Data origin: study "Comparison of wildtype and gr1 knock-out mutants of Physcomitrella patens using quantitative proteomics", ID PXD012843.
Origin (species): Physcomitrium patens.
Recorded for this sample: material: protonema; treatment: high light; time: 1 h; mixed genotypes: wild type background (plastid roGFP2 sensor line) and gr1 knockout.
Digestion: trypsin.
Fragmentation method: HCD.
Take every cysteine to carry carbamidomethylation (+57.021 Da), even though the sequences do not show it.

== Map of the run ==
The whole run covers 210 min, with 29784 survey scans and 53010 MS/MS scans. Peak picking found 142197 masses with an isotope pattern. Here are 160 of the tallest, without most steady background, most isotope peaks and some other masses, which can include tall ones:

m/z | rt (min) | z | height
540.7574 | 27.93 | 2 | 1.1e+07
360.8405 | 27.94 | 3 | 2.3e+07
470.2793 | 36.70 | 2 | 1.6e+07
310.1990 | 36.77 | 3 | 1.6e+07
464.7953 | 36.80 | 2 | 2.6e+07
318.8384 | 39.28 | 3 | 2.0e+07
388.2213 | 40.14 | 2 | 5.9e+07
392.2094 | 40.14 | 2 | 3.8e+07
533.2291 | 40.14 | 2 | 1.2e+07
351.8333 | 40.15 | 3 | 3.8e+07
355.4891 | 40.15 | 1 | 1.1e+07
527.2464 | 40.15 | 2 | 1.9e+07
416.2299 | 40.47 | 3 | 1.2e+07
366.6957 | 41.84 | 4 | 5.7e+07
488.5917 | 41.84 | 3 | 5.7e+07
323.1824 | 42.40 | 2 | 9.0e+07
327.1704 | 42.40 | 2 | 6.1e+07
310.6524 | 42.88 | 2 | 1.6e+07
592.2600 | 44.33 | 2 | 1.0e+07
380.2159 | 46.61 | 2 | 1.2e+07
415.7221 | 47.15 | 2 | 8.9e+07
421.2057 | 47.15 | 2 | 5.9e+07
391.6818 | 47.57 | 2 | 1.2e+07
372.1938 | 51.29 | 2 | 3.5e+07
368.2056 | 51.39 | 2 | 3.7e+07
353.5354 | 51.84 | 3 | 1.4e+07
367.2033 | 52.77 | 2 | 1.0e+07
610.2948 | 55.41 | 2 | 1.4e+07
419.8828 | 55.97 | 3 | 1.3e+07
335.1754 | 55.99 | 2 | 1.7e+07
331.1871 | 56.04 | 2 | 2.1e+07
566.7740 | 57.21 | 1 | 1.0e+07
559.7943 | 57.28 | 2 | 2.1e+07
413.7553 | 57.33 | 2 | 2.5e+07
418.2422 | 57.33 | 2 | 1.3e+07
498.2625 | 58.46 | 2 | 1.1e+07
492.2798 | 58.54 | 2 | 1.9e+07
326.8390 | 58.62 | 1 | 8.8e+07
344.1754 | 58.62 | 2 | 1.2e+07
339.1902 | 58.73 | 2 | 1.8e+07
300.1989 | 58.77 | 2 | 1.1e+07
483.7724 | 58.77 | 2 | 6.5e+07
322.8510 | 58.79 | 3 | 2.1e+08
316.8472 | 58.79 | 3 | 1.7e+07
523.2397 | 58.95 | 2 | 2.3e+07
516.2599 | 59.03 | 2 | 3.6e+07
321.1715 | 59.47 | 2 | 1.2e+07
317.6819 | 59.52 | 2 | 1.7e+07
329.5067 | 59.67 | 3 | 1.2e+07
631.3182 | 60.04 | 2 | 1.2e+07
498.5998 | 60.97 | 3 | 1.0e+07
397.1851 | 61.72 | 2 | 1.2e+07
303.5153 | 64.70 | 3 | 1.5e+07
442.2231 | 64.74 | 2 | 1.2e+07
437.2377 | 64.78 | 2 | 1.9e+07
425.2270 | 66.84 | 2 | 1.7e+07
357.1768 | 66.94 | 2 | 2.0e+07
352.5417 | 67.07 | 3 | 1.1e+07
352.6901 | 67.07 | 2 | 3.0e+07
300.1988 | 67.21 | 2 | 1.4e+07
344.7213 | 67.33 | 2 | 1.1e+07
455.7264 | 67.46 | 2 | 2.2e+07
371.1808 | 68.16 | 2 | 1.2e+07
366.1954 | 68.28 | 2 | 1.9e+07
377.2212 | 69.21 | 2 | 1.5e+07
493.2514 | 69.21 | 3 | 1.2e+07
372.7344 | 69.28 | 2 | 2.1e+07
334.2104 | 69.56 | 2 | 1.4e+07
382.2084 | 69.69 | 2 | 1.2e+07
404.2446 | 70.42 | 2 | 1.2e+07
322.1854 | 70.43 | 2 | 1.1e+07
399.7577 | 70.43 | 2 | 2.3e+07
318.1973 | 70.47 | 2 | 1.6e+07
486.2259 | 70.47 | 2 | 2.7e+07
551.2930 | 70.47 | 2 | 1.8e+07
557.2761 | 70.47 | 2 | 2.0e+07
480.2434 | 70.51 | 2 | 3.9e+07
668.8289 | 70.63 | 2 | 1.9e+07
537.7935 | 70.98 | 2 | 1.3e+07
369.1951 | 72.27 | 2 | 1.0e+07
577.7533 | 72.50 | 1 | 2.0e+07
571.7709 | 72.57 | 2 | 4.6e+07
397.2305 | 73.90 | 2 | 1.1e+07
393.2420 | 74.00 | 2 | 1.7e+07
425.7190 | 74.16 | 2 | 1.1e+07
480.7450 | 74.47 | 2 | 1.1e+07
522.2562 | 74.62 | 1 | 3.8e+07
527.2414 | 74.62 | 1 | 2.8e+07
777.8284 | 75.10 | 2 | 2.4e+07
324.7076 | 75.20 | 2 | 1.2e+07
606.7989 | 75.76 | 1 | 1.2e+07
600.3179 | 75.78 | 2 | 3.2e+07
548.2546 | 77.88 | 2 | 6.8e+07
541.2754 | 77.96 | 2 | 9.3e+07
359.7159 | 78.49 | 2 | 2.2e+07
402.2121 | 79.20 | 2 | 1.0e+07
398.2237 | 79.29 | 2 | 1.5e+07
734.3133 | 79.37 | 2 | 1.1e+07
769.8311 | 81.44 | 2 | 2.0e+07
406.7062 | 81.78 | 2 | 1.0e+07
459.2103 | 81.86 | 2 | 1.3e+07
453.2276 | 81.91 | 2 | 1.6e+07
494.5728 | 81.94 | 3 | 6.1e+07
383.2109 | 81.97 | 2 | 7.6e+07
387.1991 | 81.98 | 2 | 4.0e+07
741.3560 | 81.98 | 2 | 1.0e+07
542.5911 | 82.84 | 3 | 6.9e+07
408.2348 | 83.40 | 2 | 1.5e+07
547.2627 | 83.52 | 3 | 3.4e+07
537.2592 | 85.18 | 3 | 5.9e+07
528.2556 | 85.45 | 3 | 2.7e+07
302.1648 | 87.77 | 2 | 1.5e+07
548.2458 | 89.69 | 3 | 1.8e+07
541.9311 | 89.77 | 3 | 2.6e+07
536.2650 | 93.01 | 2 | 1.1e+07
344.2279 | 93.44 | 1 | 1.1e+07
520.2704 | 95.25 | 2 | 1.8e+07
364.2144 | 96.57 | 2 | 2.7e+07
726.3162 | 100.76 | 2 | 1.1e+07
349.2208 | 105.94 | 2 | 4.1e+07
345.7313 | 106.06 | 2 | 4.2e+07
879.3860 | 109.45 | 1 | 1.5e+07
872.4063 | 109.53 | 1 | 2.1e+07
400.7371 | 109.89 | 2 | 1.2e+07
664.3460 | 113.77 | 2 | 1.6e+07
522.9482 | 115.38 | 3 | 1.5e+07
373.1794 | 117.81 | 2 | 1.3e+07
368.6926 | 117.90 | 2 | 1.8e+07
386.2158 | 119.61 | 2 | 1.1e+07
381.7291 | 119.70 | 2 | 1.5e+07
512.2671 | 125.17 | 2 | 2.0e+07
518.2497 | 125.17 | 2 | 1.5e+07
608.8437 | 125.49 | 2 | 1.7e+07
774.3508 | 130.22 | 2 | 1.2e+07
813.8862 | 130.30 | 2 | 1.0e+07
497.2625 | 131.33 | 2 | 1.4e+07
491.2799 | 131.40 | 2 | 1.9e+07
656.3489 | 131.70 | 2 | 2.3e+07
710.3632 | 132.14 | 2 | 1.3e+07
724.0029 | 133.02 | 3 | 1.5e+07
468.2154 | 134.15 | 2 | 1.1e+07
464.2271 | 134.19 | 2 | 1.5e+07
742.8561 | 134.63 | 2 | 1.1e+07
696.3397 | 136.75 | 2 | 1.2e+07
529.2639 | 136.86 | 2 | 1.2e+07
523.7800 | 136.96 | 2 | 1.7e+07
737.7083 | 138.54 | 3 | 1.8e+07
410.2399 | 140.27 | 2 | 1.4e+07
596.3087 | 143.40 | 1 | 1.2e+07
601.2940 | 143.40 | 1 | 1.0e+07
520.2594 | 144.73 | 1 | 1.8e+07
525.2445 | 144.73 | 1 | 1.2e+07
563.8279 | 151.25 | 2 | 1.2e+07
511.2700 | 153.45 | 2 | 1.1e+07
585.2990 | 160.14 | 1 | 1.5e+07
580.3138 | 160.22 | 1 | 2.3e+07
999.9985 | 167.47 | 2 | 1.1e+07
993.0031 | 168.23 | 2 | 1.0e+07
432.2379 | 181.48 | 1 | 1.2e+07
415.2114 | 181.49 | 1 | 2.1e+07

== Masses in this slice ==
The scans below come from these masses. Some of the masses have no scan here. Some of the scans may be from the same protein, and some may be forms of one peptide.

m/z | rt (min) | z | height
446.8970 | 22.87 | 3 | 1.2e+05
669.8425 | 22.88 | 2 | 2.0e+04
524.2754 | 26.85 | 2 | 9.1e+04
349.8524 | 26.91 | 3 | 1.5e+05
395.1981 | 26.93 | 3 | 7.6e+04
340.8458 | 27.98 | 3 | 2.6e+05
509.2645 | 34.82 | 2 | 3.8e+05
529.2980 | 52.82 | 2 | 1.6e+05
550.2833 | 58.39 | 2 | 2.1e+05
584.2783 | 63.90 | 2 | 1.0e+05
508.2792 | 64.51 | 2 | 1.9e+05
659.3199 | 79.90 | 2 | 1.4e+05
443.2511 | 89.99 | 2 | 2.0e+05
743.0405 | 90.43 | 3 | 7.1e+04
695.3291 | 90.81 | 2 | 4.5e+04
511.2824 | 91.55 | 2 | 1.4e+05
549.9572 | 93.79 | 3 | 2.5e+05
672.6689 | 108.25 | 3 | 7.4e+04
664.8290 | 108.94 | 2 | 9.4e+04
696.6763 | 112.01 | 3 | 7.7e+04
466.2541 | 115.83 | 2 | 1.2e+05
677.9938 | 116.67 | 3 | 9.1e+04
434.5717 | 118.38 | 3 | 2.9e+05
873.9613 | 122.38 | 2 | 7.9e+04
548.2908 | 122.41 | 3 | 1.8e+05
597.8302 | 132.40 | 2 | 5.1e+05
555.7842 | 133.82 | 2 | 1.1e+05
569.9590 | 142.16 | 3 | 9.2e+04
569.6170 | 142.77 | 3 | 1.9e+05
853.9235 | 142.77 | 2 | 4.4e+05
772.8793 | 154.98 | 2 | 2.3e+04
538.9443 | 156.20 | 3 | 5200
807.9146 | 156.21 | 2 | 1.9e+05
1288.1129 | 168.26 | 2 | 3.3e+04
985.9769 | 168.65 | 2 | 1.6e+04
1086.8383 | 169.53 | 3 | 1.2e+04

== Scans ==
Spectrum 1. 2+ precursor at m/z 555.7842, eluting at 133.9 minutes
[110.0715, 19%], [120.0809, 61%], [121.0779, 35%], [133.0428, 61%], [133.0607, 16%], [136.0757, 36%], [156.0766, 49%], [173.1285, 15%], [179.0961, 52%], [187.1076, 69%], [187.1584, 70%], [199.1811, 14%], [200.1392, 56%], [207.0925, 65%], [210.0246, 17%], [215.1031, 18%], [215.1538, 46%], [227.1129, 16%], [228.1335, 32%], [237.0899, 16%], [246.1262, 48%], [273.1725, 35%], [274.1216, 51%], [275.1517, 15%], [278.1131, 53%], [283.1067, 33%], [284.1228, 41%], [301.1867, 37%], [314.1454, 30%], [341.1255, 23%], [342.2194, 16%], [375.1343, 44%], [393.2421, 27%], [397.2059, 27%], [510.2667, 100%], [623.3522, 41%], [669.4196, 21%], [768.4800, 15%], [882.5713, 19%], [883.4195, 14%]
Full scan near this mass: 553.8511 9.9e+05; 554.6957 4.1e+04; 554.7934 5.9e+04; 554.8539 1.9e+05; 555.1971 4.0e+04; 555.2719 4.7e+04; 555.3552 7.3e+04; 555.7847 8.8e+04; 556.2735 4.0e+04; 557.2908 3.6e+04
Peak identities:
156.0766: y1 +H
227.1129: y2 +A
314.1454: y3 +S
510.2667: y5 +PV
623.3522: y6 +I
215.1031: b2 +DV
375.1343: b3 +C
187.1076: a2
110.0715: imm(H)
133.0428: imm(C(cam))
Assignment: DVCIIPVSAH
Est. probability: 99%

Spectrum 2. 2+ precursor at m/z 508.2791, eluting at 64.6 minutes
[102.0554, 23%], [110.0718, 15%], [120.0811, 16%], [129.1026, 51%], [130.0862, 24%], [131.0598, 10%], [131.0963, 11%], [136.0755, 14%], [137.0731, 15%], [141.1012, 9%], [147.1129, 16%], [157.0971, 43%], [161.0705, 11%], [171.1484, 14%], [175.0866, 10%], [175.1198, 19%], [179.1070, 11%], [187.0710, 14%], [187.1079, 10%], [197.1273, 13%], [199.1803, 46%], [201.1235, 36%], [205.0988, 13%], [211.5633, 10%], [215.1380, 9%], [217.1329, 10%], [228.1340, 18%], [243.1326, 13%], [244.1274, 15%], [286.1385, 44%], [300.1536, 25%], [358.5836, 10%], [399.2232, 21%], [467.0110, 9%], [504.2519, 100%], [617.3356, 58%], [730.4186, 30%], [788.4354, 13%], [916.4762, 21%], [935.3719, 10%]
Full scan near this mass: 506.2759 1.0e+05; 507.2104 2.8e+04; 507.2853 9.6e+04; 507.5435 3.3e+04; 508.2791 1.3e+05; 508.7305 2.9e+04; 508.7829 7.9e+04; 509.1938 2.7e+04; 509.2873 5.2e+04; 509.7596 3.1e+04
Peak identities:
175.1198: y1 +R
504.2519: y5
617.3356: y6 +I
730.4186: y7 +L
916.4762: y9 +GE
157.0971: b2 +VG
286.1385: b3 +E
399.2232: b4 +L
129.1026: a2
187.0710: int. GE
215.1380: int. EL-CO
228.1340: int. IGG
243.1326: int. EL
300.1536: int. GEL
102.0554: imm(E)
Assignment: VGELIGGSQR
Est. probability: 99%

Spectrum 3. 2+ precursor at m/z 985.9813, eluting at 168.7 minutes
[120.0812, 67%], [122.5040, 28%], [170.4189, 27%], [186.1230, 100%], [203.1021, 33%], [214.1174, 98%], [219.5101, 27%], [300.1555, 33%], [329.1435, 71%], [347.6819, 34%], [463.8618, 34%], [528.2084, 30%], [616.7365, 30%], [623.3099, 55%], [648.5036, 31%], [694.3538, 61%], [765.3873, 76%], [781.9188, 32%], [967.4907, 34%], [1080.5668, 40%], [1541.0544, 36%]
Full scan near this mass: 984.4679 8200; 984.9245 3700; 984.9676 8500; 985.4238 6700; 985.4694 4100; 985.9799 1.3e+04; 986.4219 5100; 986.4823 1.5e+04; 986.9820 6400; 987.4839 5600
Peak identities:
203.1021: y2 +PS
967.4907: y10
1080.5668: y11 +L
214.1174: b2 +NV
329.1435: b3 +D
186.1230: a2
120.0812: imm(F)
Assignment: NVDFSAEQLAAGVESHLPS
Est. probability: 90%

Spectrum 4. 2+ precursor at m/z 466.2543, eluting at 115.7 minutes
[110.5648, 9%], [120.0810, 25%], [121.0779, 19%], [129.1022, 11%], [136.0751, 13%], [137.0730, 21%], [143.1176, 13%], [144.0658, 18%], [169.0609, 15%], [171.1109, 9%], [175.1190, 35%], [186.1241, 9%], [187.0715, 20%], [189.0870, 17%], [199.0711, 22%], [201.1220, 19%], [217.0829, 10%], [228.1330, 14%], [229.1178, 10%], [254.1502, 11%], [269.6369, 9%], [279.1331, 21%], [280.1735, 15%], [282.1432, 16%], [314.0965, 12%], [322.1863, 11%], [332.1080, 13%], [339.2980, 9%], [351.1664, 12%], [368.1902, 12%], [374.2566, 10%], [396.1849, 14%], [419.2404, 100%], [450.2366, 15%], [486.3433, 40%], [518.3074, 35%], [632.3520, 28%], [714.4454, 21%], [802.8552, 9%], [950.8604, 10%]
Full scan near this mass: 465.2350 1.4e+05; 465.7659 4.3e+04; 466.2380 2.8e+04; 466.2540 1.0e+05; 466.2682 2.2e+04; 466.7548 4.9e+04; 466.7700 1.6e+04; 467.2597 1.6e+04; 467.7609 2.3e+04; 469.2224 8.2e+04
Peak identities:
175.1190: y1 +R
322.1863: y2 +F
419.2404: y3 +P
518.3074: y4 +V
632.3520: y5 +N
187.0715: b2 +EG
169.0609: b2-H2O
282.1432: b3-H2O
396.1849: b4-H2O
143.1176: int. GL-CO
171.1109: int. GL
228.1330: int. LN
120.0810: imm(F)
Assignment: EGLNVPFR
Est. probability: 99%

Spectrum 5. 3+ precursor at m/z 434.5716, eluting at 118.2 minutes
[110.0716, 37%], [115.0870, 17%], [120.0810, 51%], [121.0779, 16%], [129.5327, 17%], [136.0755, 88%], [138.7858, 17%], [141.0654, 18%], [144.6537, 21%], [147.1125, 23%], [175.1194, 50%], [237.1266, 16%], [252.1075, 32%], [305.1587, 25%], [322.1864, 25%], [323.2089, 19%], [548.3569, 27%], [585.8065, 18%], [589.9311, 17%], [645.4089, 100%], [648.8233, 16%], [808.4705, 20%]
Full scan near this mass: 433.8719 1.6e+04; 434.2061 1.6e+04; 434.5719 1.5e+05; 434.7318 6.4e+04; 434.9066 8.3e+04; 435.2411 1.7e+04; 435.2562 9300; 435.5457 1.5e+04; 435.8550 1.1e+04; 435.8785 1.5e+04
Peak identities:
175.1194: y1 +R
322.1864: y2 +F
548.3569: y4 +IL
645.4089: y5 +P
323.2089: y5²⁺
808.4705: y6 +Y
305.1587: y2-NH3
585.8065: y9-H2O²⁺
252.1075: int. NH
110.0716: imm(H)
120.0810: imm(F)
136.0755: imm(Y)
Assignment: LENHYPILFR
Est. probability: 99%

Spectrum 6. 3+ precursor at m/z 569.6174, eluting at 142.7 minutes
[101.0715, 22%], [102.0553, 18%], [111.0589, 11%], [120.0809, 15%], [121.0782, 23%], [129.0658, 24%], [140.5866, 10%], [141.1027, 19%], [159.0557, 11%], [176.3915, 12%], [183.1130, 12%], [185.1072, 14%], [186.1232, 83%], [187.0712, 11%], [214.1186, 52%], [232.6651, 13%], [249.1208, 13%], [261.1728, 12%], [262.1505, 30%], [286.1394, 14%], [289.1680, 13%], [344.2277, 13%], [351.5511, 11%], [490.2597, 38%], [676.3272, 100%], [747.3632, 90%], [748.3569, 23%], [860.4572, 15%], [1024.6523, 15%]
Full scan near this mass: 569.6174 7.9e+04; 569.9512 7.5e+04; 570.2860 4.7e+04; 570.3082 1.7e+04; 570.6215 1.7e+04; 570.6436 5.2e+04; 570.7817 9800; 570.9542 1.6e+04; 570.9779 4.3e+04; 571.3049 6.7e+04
Peak identities:
262.1505: y2 +SR
490.2597: y4 +VE
676.3272: y6 +GE
747.3632: y7 +A
860.4572: y8 +L
214.1186: b2 +NV
186.1232: a2
129.0658: int. AG
187.0712: int. GE
286.1394: int. GEV
101.0715: imm(Q)
102.0553: imm(E)
120.0809: imm(F)
Assignment: NVGFTAEQLAGEVESR
Est. probability: 90%

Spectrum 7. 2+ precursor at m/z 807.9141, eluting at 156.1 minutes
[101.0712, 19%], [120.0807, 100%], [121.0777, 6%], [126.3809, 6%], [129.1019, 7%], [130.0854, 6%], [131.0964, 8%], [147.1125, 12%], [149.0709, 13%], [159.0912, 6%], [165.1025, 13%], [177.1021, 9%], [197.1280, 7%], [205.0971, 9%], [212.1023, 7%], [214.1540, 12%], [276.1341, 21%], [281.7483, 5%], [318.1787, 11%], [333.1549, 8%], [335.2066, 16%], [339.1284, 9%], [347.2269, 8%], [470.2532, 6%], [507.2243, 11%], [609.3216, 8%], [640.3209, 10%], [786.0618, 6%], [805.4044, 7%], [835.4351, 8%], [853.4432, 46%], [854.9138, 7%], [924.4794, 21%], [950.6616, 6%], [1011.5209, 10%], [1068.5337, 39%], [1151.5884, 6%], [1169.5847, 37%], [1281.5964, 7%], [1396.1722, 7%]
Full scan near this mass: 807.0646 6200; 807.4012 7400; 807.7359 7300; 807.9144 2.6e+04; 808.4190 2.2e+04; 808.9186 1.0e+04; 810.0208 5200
Peak identities:
147.1125: y1 +K
347.2269: y3 +TV
609.3216: y5 +FD
853.4432: y7 +PF
924.4794: y8 +A
1011.5209: y9 +S
1068.5337: y10 +G
1169.5847: y11 +T
318.1787: b3 +LGF
129.1019: y1-H2O
130.0854: y1-NH3
835.4351: y7-H2O
640.3209: y12-H2O²⁺
177.1021: int. GF-CO
205.0971: int. GF
276.1341: int. FQ
333.1549: int. GFQ
507.2243: int. PFFD
101.0712: imm(Q)
120.0807: imm(F)
Assignment: LGFQTGSAPFFDTVK
Est. probability: 99%

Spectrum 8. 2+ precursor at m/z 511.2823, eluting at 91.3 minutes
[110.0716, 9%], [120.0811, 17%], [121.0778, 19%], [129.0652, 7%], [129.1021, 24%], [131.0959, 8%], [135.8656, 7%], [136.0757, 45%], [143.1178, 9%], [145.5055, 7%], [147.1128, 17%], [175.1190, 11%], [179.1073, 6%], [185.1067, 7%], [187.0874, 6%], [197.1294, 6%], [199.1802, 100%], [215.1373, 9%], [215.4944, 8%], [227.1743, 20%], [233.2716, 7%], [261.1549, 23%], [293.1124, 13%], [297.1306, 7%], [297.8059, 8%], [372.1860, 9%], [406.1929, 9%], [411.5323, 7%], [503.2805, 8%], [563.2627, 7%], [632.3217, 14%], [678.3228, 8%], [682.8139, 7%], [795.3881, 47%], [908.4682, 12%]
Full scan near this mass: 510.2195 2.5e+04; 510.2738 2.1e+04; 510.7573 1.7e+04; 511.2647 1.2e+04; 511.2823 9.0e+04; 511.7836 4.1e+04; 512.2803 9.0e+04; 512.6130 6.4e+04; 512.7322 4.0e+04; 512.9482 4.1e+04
Peak identities:
147.1128: y1 +K
261.1549: y2 +N
503.2805: y4 +LE
632.3217: y5 +E
795.3881: y6 +Y
908.4682: y7 +I
227.1743: b2 +II
129.1021: y1-H2O
372.1860: y3-H2O
199.1802: a2
293.1124: int. YE
406.1929: int. IYE
136.0757: imm(Y)
Assignment: IIYELENK
Est. probability: 99%

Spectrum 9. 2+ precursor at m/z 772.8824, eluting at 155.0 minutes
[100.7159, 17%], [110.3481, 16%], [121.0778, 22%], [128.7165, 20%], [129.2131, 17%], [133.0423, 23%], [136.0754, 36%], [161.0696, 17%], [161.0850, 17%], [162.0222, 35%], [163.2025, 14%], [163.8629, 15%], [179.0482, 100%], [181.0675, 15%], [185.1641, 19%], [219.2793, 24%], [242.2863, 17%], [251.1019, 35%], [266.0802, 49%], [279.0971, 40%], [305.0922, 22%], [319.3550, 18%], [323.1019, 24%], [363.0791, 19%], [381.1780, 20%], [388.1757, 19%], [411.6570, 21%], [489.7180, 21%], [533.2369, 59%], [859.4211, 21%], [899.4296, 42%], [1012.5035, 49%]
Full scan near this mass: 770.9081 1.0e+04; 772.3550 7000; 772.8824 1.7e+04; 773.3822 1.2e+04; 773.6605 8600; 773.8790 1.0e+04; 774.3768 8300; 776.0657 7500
Peak identities:
179.0482: y1 +C
266.0802: y2 +S
323.1019: y3 +G
533.2369: y5 +PL
899.4296: b8
1012.5035: b9 +I
305.0922: y3-H2O
133.0423: imm(C(cam))
Assignment: DLSLVHSM[Oxidation]IPLGSC
Est. probability: 75%

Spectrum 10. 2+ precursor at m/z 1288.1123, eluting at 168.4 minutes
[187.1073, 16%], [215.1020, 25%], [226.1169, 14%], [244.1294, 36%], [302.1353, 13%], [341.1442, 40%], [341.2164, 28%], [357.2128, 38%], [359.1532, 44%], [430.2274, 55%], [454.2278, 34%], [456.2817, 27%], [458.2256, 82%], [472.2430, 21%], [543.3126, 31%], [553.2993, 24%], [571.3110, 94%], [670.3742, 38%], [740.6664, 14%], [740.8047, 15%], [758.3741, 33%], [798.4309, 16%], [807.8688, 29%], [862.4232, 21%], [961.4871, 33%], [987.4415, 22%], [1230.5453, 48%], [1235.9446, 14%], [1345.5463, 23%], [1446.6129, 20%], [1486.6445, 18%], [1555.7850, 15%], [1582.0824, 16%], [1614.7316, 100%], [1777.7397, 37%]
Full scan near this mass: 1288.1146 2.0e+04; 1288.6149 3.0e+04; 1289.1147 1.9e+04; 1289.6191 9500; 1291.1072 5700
Peak identities:
758.3741: y6
987.4415: y8 +ND
1230.5453: y11 +GSV
1446.6129: y13 +TD
1614.7316: y15 +PA
807.8688: y15²⁺
215.1020: b2 +DV
302.1353: b3 +S
359.1532: b4 +G
458.2256: b5 +V
571.3110: b6 +L
670.3742: b7 +V
798.4309: b8 +Q
961.4871: b9 +Y
341.1442: b4-H2O
553.2993: b6-H2O
187.1073: a2
430.2274: a5
543.3126: a6
226.1169: int. VSG-H2O
244.1294: int. VSG
341.2164: int. LVQ
357.2128: int. SGVL
Assignment: DVSGVLVQYPATDGSVNDYSDFVK
Est. probability: 99%

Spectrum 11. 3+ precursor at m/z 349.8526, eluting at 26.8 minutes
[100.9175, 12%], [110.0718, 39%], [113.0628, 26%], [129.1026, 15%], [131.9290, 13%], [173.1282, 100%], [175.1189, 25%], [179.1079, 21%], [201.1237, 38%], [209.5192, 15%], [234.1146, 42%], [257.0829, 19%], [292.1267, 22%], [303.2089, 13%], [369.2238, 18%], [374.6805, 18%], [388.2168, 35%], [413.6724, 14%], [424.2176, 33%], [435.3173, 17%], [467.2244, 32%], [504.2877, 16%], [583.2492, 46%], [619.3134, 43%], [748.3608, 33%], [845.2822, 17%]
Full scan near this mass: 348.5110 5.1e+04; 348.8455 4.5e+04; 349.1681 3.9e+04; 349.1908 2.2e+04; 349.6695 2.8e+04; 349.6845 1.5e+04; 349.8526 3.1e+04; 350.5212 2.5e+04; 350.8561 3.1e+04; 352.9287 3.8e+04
Peak identities:
175.1189: y1 +R
303.2089: y2 +K
504.2877: y4 +SN
619.3134: y5 +D
748.3608: y6 +E
374.6805: y6²⁺
424.2176: y7²⁺ +V
201.1237: b2 +SL
173.1282: a2
Assignment: SLVEDSNKR
Est. probability: 99%

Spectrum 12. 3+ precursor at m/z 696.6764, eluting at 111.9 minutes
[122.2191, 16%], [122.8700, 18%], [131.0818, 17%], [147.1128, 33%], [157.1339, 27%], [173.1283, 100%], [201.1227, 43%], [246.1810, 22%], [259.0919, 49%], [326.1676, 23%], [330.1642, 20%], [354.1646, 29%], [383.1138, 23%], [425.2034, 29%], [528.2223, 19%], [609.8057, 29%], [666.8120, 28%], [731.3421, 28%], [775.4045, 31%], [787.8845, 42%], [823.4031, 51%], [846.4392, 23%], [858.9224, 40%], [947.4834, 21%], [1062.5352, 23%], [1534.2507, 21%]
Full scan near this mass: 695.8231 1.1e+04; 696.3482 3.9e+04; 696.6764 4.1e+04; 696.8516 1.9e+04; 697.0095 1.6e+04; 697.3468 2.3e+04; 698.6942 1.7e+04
Peak identities:
147.1128: y1 +K
609.8057: y11²⁺
731.3421: y13²⁺ +EN
787.8845: y14²⁺ +I
823.4031: y15²⁺ +A
858.9224: y16²⁺ +A
259.0919: b2 +EE
354.1646: b3-H2O
425.2034: b4-H2O
Assignment: EEIAAIENGEASREDN[Deamidated]VLK
Est. probability: 45%
Other contenders: EEIAAIEN[Deamidated]GEASREDNVLK (confidence 35%)
The peaks do not settle the modification site.

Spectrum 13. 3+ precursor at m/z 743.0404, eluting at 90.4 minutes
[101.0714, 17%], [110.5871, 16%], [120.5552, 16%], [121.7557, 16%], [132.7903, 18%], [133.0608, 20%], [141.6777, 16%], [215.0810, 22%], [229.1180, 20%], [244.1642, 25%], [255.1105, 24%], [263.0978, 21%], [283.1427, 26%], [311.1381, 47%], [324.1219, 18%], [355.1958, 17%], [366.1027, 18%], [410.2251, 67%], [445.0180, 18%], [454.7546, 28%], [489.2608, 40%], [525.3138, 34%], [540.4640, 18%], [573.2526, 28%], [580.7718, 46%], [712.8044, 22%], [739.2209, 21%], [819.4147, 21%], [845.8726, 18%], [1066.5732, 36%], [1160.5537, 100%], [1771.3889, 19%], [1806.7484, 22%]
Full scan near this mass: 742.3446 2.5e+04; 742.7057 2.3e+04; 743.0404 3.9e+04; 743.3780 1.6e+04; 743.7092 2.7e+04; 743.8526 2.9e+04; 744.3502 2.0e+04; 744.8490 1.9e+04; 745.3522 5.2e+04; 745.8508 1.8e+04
Peak identities:
819.4147: y7
1160.5537: y10 +PDE
580.7718: y10²⁺
525.3138: b5
454.7546: b9²⁺
1066.5732: b11 +SA
410.2251: b8-H2O²⁺
489.2608: b10-H2O²⁺
101.0714: imm(Q)
Assignment: RPISAPSQASAPDESSEEIVR via the M+1 peak
Est. probability: 60%

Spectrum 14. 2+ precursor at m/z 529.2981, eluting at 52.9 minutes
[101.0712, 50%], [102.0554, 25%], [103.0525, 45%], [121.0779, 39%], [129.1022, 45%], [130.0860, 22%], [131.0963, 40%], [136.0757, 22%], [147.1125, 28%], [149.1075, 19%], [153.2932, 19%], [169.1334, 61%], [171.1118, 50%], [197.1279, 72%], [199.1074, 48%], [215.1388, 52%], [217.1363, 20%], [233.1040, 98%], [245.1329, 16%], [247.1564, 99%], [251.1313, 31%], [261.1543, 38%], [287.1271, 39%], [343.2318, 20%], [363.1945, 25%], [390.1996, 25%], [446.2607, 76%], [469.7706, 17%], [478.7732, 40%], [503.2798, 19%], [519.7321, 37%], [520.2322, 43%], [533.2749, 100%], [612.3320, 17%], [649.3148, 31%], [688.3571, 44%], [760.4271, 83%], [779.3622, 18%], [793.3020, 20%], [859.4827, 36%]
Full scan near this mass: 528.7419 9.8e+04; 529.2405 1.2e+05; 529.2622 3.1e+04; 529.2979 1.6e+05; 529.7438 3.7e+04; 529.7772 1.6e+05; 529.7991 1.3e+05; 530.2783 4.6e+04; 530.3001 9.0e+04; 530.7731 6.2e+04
Peak identities:
147.1125: y1 +K
446.2607: y4 +PTT
859.4827: y8
478.7732: y9²⁺ +P
199.1074: b2 +TP
612.3320: b6
129.1022: y1-H2O
130.0860: y1-NH3
469.7706: y9-H2O²⁺
171.1118: a2
101.0712: imm(Q)
Assignment: TPVSQVPTTK
Est. probability: 99%

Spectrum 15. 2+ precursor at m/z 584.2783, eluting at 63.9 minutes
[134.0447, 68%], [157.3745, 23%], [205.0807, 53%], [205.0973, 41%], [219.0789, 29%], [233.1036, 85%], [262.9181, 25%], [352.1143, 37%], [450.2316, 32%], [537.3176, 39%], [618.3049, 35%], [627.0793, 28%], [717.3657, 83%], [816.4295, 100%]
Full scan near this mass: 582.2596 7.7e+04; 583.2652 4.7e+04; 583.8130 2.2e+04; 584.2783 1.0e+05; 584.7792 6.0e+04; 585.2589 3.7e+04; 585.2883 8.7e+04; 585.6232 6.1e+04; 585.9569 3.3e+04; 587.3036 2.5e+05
Peak identities:
134.0447: y1 +D
205.0807: y2 +A
352.1143: y3 +M[Oxidation]
618.3049: b7
717.3657: b8 +V
816.4295: b9 +V
219.0789: int. M[Oxidation]A
Assignment: GAPHPASVVM[Oxidation]AD
Est. probability: 90%

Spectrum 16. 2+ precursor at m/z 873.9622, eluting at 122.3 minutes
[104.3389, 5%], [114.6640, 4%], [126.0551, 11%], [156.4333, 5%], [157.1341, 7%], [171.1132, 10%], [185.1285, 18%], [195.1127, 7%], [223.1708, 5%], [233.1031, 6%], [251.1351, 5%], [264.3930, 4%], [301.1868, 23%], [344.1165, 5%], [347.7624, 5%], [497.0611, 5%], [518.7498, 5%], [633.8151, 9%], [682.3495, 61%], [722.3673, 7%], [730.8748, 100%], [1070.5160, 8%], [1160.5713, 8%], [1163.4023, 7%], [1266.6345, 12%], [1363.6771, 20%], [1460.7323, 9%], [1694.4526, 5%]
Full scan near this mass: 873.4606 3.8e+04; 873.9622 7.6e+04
Peak identities:
301.1868: y3 +GPK
1070.5160: y10
1266.6345: y12 +PV
633.8151: y12²⁺
1363.6771: y13 +P
682.3495: y13²⁺
1460.7323: y14 +P
730.8748: y14²⁺
185.1285: b2 +AI
722.3673: y14-NH3²⁺
157.1341: a2
195.1127: int. PP
Assignment: AITPPPVNELNSPDGPK via the M+1 peak
Est. probability: 90%

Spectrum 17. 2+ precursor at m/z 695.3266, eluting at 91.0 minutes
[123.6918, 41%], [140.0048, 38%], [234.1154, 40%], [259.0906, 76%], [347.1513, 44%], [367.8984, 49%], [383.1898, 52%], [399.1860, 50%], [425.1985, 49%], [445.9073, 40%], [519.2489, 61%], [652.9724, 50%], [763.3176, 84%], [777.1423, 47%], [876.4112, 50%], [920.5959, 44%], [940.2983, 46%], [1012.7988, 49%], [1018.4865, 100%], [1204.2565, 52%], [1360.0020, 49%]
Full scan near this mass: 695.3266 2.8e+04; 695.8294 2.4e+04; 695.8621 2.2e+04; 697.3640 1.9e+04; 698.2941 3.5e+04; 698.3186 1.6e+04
Peak identities:
519.2489: y5
763.3176: y7 +EN[Deamidated]
876.4112: y8 +I
1018.4865: y10 +AA
259.0906: b2 +EE
425.1985: b4-H2O
Assignment: EEIAAIEN[Deamidated]GEASR
Est. probability: 85%

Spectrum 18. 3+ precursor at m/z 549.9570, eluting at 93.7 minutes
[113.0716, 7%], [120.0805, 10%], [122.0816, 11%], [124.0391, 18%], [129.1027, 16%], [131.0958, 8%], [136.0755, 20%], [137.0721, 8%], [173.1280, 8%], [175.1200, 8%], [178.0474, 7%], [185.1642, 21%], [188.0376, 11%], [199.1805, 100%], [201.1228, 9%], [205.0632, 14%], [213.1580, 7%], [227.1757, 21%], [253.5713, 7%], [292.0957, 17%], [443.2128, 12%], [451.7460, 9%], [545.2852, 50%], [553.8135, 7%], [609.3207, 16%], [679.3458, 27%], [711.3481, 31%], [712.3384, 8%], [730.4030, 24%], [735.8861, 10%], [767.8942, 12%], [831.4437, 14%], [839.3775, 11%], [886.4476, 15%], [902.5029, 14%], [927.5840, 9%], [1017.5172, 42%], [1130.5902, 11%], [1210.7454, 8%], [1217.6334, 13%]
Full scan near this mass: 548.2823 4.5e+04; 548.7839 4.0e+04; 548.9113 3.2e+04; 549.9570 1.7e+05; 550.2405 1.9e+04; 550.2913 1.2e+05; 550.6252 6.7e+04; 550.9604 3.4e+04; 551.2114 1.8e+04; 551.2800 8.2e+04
Peak identities:
175.1200: y1 +R
545.2852: y4 +PCL
730.4030: y6 +GK
831.4437: y7 +T
902.5029: y8 +A
451.7460: y8²⁺
1017.5172: y9 +D
1130.5902: y10 +I
1217.6334: y11 +S
609.3207: y11²⁺
711.3481: y13²⁺ +GM[Oxidation]
767.8942: y14²⁺ +I
227.1757: b2 +II
679.3458: y13-CH4SO²⁺
735.8861: y14-CH4SO²⁺
199.1805: a2
173.1280: int. SI-CO
201.1228: int. SI
205.0632: int. GM[Oxidation]
292.0957: int. GM[Oxidation]S
Assignment: IIGM[Oxidation]SIDATGKPCLR
Est. probability: 99%

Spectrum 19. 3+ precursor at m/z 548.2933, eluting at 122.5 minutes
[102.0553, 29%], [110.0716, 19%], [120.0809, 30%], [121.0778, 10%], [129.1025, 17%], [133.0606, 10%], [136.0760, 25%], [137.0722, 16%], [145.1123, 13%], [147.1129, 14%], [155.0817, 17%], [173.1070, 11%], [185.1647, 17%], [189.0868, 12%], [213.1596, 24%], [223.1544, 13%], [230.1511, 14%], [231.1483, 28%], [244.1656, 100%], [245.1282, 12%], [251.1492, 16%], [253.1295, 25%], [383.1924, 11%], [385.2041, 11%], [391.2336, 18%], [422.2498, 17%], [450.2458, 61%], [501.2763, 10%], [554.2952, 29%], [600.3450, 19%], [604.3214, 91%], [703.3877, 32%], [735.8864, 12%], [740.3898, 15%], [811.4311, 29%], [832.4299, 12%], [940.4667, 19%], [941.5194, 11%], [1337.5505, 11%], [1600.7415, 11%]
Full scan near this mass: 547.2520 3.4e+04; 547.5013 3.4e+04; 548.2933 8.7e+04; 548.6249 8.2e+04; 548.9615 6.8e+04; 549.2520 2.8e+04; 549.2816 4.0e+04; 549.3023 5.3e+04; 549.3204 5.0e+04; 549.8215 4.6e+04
Peak identities:
147.1129: y1 +K
244.1656: y2 +P
391.2336: y3 +F
554.2952: y4 +Y
740.3898: y6 +SV
811.4311: y7 +A
940.4667: y8 +E
251.1492: b2 +HI
450.2458: b5 +GAA
604.3214: b7 +PG
703.3877: b8 +V
832.4299: b9 +E
129.1025: y1-H2O
223.1544: a2
422.2498: a5
155.0817: int. PG
245.1282: int. FP
383.1924: int. PGVE
102.0553: imm(E)
110.0716: imm(H)
120.0809: imm(F)
136.0760: imm(Y)
Assignment: HIGAAPGVEASVYFPK
Est. probability: 99%

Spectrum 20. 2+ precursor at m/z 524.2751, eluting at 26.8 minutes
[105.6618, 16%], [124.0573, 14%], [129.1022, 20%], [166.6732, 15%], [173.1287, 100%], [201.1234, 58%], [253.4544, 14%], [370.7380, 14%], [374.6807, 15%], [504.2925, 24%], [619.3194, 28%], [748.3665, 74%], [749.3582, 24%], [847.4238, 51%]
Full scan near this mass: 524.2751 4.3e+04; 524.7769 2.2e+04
Same neutral mass as scan 11, at another charge and at about the same time. Shared peaks include that scan's b2, y4, y5, y6 and y6²⁺.
Peak identities:
504.2925: y4
619.3194: y5 +D
748.3665: y6 +E
374.6807: y6²⁺
847.4238: y7 +V
201.1234: b2 +SL
173.1287: a2
Assignment: SLVEDSNKR
Est. probability: 99%

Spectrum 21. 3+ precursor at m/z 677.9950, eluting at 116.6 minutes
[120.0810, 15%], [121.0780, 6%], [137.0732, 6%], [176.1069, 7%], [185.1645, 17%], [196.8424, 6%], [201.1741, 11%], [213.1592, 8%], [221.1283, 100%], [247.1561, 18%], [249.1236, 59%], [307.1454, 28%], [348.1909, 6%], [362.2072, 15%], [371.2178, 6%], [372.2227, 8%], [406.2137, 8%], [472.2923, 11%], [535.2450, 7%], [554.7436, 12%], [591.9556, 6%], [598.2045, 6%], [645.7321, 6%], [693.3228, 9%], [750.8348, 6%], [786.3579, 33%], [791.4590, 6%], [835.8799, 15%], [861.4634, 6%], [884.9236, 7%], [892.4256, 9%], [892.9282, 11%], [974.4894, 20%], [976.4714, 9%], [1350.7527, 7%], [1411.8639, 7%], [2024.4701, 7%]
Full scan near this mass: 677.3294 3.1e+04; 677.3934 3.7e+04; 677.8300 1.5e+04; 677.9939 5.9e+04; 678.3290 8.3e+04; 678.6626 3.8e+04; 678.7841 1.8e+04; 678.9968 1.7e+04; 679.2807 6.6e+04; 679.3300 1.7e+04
Peak identities:
307.1454: y2 +CK
406.2137: y3 +V
535.2450: y4 +E
974.4894: y8
693.3228: y11²⁺ +NCH
750.8348: y12²⁺ +D
786.3579: y13²⁺ +A
835.8799: y14²⁺ +V
892.4256: y15²⁺ +L
249.1236: b2 +TF
362.2072: b3 +L
221.1283: a2
185.1645: int. LV-CO
213.1592: int. LV
120.0810: imm(F)
892.9282: y15²⁺ isotope
Assignment: TFLVADNCHPQTIEVCK
Est. probability: 99%

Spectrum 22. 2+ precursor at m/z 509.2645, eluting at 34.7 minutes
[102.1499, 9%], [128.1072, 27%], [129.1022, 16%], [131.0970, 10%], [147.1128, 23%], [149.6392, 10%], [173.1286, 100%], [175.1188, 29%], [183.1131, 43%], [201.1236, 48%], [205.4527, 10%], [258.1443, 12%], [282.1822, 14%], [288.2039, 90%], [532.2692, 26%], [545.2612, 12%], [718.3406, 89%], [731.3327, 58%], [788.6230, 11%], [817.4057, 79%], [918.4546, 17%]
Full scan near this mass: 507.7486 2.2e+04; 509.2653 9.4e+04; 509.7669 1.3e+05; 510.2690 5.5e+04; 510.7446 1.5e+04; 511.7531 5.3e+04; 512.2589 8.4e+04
Peak identities:
147.1128: y1 +K
532.2692: y5
718.3406: y7 +GE
817.4057: y8 +V
918.4546: y9 +T
201.1236: b2 +VT
129.1022: y1-H2O
258.1443: y2-H2O
183.1131: b2-H2O
282.1822: b3-H2O
173.1286: a2
Assignment: VTVGEGQAEK
Est. probability: 99%

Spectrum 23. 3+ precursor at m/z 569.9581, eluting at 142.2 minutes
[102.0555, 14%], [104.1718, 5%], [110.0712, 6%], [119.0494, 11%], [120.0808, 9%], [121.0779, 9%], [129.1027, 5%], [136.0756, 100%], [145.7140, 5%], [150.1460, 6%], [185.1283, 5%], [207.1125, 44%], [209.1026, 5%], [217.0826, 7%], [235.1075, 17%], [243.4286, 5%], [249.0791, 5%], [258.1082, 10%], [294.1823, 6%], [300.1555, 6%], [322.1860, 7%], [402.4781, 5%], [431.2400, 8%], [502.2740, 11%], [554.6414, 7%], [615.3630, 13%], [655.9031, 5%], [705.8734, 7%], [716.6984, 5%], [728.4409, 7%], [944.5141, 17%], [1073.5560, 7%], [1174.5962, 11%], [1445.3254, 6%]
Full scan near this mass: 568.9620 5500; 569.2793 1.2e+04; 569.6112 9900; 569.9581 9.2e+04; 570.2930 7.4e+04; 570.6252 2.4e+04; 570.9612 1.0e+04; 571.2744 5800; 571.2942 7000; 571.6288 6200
Peak identities:
294.1823: y2 +FK
431.2400: y3 +H
502.2740: y4 +A
615.3630: y5 +L
728.4409: y6 +L
944.5141: y8 +SE
1073.5560: y9 +E
1174.5962: y10 +T
235.1075: b2 +YA
129.1027: y1-H2O
207.1125: a2
185.1283: int. LA
209.1026: int. AH
217.0826: int. ES
258.1082: int. AEG
300.1555: int. EGL
322.1860: int. LAH
102.0555: imm(E)
110.0712: imm(H)
120.0808: imm(F)
136.0756: imm(Y)
Assignment: YAEGLTESELLAHFK
Est. probability: 99%

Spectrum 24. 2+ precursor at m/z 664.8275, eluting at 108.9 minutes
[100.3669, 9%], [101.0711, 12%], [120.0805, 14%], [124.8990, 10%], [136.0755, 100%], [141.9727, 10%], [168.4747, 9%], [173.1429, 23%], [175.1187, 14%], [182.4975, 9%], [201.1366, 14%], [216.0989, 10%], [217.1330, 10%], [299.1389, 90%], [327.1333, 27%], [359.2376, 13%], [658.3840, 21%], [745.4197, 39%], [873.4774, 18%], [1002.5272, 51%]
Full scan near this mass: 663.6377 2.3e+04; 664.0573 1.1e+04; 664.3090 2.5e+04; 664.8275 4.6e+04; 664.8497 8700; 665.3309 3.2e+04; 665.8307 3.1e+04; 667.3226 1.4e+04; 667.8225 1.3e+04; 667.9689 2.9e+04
Peak identities:
175.1187: y1 +R
359.2376: y3 +AL
658.3840: y6 +GLE
745.4197: y7 +S
873.4774: y8 +Q
1002.5272: y9 +E
327.1333: b2 +YY
299.1389: a2
216.0989: int. QS
101.0711: imm(Q)
136.0755: imm(Y)
Assignment: YYEQSGLEALR
Est. probability: 99%

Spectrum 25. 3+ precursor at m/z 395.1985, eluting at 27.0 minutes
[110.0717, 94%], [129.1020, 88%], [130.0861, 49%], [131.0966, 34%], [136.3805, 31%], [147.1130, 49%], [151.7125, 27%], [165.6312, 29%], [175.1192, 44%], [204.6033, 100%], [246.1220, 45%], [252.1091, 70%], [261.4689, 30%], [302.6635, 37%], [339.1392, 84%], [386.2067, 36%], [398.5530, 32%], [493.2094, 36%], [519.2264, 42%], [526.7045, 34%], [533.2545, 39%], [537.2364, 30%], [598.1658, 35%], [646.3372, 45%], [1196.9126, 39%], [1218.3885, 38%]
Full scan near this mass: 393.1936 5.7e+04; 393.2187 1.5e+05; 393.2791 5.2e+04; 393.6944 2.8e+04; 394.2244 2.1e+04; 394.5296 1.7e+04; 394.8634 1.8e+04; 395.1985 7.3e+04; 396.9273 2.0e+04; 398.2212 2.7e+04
Peak identities:
147.1130: y1 +K
533.2545: y4 +EEQ
646.3372: y5 +L
252.1091: b2 +HN
339.1392: b3 +S
537.2364: b5 +PT
129.1020: y1-H2O
130.0861: y1-NH3
386.2067: y3-H2O
519.2264: b5-H2O
110.0717: imm(H)
Assignment: HNSPTLEEQK via the M+1 peak
Est. probability: 99%

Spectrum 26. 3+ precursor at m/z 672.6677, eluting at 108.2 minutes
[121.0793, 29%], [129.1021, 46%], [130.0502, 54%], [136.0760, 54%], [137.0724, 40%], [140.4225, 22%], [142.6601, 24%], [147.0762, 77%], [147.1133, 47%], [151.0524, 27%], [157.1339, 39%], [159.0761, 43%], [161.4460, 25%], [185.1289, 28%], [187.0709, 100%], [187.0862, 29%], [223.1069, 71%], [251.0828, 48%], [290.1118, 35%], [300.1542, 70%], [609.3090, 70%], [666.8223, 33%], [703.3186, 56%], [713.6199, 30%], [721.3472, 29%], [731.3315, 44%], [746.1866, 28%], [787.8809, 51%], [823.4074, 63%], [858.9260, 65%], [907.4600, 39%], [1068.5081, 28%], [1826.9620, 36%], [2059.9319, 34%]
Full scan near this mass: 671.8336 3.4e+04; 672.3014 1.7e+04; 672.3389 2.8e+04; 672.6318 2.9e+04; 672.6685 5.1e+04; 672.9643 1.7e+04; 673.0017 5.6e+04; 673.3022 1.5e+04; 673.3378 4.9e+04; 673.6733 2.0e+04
Peak identities:
147.1133: y1 +K
609.3090: y11²⁺
666.8223: y12²⁺ +N[Deamidated]
731.3315: y13²⁺ +E
787.8809: y14²⁺ +I
823.4074: y15²⁺ +A
858.9260: y16²⁺ +A
187.0709: b2 +GE
300.1542: b3 +I
129.1021: y1-H2O
159.0761: a2
Assignment: GEIAAIEN[Deamidated]GEASREDNVLK
Est. probability: 90%

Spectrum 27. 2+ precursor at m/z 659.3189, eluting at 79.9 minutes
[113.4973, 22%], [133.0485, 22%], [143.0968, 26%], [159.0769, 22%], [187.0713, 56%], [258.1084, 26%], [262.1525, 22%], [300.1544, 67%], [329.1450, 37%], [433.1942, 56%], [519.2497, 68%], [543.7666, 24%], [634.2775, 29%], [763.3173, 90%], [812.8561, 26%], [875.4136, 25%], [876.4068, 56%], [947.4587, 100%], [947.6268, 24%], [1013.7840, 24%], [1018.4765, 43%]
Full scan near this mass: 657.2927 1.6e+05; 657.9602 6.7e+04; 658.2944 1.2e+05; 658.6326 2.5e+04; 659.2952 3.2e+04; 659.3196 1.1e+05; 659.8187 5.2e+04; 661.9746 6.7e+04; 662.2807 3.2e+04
Peak identities:
262.1525: y2 +SR
519.2497: y5 +GEA
634.2775: y6 +N[Deamidated]
763.3173: y7 +E
876.4068: y8 +I
1018.4765: y10 +AA
187.0713: b2 +GE
300.1544: b3 +I
159.0769: a2
258.1084: int. GEA
Assignment: GEIAAIEN[Deamidated]GEASR
Est. probability: 99%

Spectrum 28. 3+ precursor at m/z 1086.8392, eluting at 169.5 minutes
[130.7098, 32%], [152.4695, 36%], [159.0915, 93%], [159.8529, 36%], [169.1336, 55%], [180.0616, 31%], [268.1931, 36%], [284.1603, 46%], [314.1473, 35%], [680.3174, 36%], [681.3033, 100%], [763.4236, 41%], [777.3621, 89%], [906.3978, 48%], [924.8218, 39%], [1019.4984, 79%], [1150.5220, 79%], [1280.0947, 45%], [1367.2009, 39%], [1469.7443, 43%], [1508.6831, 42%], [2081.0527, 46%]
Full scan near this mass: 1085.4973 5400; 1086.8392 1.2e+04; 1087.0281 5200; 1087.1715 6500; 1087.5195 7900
Peak identities:
680.3174: y6
777.3621: y7 +P
906.3978: y8 +E
1019.4984: y9 +I
1150.5220: y10 +M
284.1603: int. PVS
159.0915: imm(W)
Assignment: LMDYGYHAPTMSWPVSGTLMIEPTESESK via the M+1 peak
Est. probability: 60%

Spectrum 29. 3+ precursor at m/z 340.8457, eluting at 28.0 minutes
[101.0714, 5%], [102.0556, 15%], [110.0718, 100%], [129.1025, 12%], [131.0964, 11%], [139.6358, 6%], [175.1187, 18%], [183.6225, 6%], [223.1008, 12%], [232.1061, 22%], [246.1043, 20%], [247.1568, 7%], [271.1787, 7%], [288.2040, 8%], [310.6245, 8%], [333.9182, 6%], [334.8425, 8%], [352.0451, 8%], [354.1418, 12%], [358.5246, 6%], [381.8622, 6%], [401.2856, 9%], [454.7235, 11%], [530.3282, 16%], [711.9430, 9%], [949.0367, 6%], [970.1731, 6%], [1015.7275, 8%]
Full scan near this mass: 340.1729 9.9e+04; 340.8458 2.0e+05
Peak identities:
175.1187: y1 +R
288.2040: y2 +L
401.2856: y3 +L
530.3282: y4 +E
354.1418: b3 +HSE
246.1043: b4²⁺ +H
310.6245: b5²⁺ +E
271.1787: y2-NH3
334.8425: precursor-H2O³⁺
102.0556: imm(E)
110.0718: imm(H)
Assignment: HSEHELLR
Est. probability: 99%

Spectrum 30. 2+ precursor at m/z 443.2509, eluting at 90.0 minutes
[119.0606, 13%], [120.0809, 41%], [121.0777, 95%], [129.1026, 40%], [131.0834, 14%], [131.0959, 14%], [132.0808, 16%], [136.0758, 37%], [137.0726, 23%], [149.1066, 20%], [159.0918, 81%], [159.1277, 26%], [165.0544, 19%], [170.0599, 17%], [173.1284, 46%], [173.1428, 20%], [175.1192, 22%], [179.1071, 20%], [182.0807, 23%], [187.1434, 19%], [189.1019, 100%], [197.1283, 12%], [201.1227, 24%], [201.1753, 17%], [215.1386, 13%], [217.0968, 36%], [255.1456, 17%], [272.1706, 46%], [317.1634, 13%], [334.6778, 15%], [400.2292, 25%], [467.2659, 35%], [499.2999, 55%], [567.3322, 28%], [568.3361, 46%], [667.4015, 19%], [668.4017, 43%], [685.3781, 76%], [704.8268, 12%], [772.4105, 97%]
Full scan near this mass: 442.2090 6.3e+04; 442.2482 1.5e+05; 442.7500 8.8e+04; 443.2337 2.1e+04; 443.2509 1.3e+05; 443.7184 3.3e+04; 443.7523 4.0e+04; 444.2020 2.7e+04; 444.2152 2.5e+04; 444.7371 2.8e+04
Peak identities:
175.1192: y1 +R
272.1706: y2 +P
400.2292: y3 +Q
499.2999: y4 +V
685.3781: y5 +W
772.4105: y6 +S
201.1227: b2 +IS
255.1456: y2-NH3
334.6778: y5-NH3²⁺
173.1284: a2
159.0918: imm(W)
Assignment: ISWVQPR
Est. probability: 99%

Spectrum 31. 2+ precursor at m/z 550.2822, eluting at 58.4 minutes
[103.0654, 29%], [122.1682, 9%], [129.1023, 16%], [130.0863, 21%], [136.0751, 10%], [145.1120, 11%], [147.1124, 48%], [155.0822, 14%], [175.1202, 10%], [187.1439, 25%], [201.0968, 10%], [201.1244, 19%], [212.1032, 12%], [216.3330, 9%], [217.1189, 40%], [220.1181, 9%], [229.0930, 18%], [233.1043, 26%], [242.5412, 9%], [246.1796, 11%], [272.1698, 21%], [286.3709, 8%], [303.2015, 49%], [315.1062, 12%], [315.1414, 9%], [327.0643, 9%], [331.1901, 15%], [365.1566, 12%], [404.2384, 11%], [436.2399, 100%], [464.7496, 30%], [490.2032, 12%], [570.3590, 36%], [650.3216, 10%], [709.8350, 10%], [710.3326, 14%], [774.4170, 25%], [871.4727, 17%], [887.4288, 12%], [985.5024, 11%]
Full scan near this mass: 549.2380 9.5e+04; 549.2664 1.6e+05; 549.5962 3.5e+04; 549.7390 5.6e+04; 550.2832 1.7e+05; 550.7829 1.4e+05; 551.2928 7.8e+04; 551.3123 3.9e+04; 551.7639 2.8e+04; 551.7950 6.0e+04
Peak identities:
147.1124: y1 +K
246.1796: y2 +V
303.2015: y3 +G
570.3590: y6 +GPI
774.4170: y8 +GM[Oxidation]
871.4727: y9 +P
436.2399: y9²⁺
464.7496: y10²⁺ +G
985.5024: y11 +G
229.0930: b4
129.1023: y1-H2O
130.0863: y1-NH3
404.2384: y9-CH4SO²⁺
365.1566: b6-H2O
201.0968: a4
155.0822: int. GP
212.1032: int. GGP
Assignment: GGGGPGM[Oxidation]GPIGVK
Est. probability: 99%

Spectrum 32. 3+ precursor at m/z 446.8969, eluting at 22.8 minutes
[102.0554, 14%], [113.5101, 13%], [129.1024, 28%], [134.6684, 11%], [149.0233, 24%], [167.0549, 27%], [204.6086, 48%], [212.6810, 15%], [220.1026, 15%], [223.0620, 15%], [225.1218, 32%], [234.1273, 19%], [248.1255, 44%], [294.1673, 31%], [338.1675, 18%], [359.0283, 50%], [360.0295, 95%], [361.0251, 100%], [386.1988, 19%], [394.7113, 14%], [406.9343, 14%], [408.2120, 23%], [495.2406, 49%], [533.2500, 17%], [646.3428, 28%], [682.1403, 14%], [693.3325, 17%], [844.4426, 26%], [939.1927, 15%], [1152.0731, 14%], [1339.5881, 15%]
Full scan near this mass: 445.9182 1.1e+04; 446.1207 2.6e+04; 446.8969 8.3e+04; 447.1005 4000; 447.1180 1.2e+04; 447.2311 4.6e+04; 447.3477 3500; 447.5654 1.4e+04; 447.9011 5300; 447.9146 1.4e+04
Peak identities:
533.2500: y4
646.3428: y5 +L
844.4426: y7 +PT
294.1673: b2 +RH
408.2120: b3 +N
204.6086: b3²⁺
495.2406: b4 +S
248.1255: b4²⁺
693.3325: b6 +PT
129.1024: y1-H2O
386.1988: y3-H2O
338.1675: b6-H2O²⁺
394.7113: b7-H2O²⁺
102.0554: imm(E)
Assignment: RHNSPTLEEQK
Est. probability: 99%

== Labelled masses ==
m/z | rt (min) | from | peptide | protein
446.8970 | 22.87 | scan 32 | RHNSPTLEEQK | a variant or close relative of Glycine cleavage system P protein (A9RLL8)
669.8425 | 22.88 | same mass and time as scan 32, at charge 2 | RHNSPTLEEQK | a variant or close relative of Glycine cleavage system P protein (A9RLL8)
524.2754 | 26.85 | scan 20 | SLVEDSNKR | AB hydrolase-1 domain-containing protein (A0A2K1IJM0)
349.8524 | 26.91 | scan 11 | SLVEDSNKR | AB hydrolase-1 domain-containing protein (A0A2K1IJM0)
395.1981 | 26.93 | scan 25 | HNSPTLEEQK via the M+1 peak | a variant or close relative of Glycine cleavage system P protein (A9RLL8)
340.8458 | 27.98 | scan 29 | HSEHELLR | Glycine cleavage system P protein (A9RLL8)
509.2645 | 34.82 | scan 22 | VTVGEGQAEK | a variant or close relative of Glycine cleavage system P protein (A9RLL8)
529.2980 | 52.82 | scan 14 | TPVSQVPTTK | asparagine--tRNA ligase (A0A2K1LB12)
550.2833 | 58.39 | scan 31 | GGGGPGM[Oxidation]GPIGVK | Glycine cleavage system P protein (A9RLL8)
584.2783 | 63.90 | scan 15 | GAPHPASVVM[Oxidation]AD | Glycine cleavage system P protein (A9RLL8)
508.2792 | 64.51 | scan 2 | VGELIGGSQR | asparagine--tRNA ligase (A0A2K1LB12)
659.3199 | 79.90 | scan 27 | GEIAAIEN[Deamidated]GEASR | a variant or close relative of Glycine cleavage system P protein (A9RLL8)
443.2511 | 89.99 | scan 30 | ISWVQPR | a variant or close relative of PCI domain-containing protein (A9SCR8)
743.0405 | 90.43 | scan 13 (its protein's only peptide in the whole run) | RPISAPSQASAPDESSEEIVR via the M+1 peak (uncertain) | Vacuolar membrane protease (A0A2K1JD72), if the peptide is right (rests on one peptide)
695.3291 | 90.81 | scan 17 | EEIAAIEN[Deamidated]GEASR | Glycine cleavage system P protein (A9RLL8)
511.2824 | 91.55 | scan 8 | IIYELENK | Translocon-associated protein subunit alpha (A0A2K1ID97)
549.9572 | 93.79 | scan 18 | IIGM[Oxidation]SIDATGKPCLR | Glycine cleavage system P protein (A9RLL8)
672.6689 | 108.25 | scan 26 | GEIAAIEN[Deamidated]GEASREDNVLK | a variant or close relative of Glycine cleavage system P protein (A9RLL8)
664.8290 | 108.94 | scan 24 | YYEQSGLEALR | Red chlorophyll catabolite reductase (A0A2K1JBT6)
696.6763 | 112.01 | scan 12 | EEIAAIENGEASREDN[Deamidated]VLK (only a guess) | Glycine cleavage system P protein (A9RLL8), if the peptide is right
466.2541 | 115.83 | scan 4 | EGLNVPFR | glutamate--cysteine ligase (A0A2K1KZL1)
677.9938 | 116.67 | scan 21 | TFLVADNCHPQTIEVCK | Glycine cleavage system P protein (A9RLL8)
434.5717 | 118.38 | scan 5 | LENHYPILFR | a variant or close relative of Glycine cleavage system P protein (A9RLL8)
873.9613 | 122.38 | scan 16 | AITPPPVNELNSPDGPK via the M+1 peak | AB hydrolase-1 domain-containing protein (A0A2K1IJM0)
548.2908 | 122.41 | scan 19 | HIGAAPGVEASVYFPK | Translocon-associated protein subunit alpha (A0A2K1ID97)
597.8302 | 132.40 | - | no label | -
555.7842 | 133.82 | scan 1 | DVCIIPVSAH | Glycine cleavage system P protein (A9RLL8)
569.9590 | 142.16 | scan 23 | YAEGLTESELLAHFK | Glycine cleavage system P protein (A9RLL8)
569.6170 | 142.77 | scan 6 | NVGFTAEQLAGEVESR | Glycine cleavage system P protein (A9RLL8)
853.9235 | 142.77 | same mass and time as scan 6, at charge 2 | NVGFTAEQLAGEVESR | Glycine cleavage system P protein (A9RLL8)
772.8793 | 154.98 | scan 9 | DLSLVHSM[Oxidation]IPLGSC (uncertain) | Glycine cleavage system P protein (A9RLL8), if the peptide is right
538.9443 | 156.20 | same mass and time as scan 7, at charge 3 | LGFQTGSAPFFDTVK | Glycine cleavage system P protein (A9RLL8)
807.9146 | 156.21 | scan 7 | LGFQTGSAPFFDTVK | Glycine cleavage system P protein (A9RLL8)
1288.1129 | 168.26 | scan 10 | DVSGVLVQYPATDGSVNDYSDFVK | Glycine cleavage system P protein (A9RLL8)
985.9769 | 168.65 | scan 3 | NVDFSAEQLAAGVESHLPS | a variant or close relative of Glycine cleavage system P protein (A9RLL8)
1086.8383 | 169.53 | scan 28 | LMDYGYHAPTMSWPVSGTLMIEPTESESK via the M+1 peak (uncertain) | Glycine cleavage system P protein (A9RLL8), if the peptide is right

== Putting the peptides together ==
- Scans 1, 3, 5, 6, 7, 10, 15, 17, 18, 21, 22, 23, 25, 26, 27, 29, 31 and 32: 18 peptides of Glycine cleavage system P protein (LOC112293875, A9RLL8) or of its close relatives. Scans 9, 12 and 28 may belong here too.
- Scans 2 and 14: 2 peptides of asparagine--tRNA ligase (LOC112290228, A0A2K1LB12). These scans cover residues 324-333 and 530-539 of its 609 residues.
- Scans 8 and 19: 2 peptides of Translocon-associated protein subunit alpha (LOC112277333, A0A2K1ID97). These scans cover residues 59-74 and 160-167 of its 279 residues.
- Scans 11, 16 and 20: 2 peptides of AB hydrolase-1 domain-containing protein (LOC112275599, A0A2K1IJM0). These scans cover residues 52-68 and 367-375 of its 379 residues.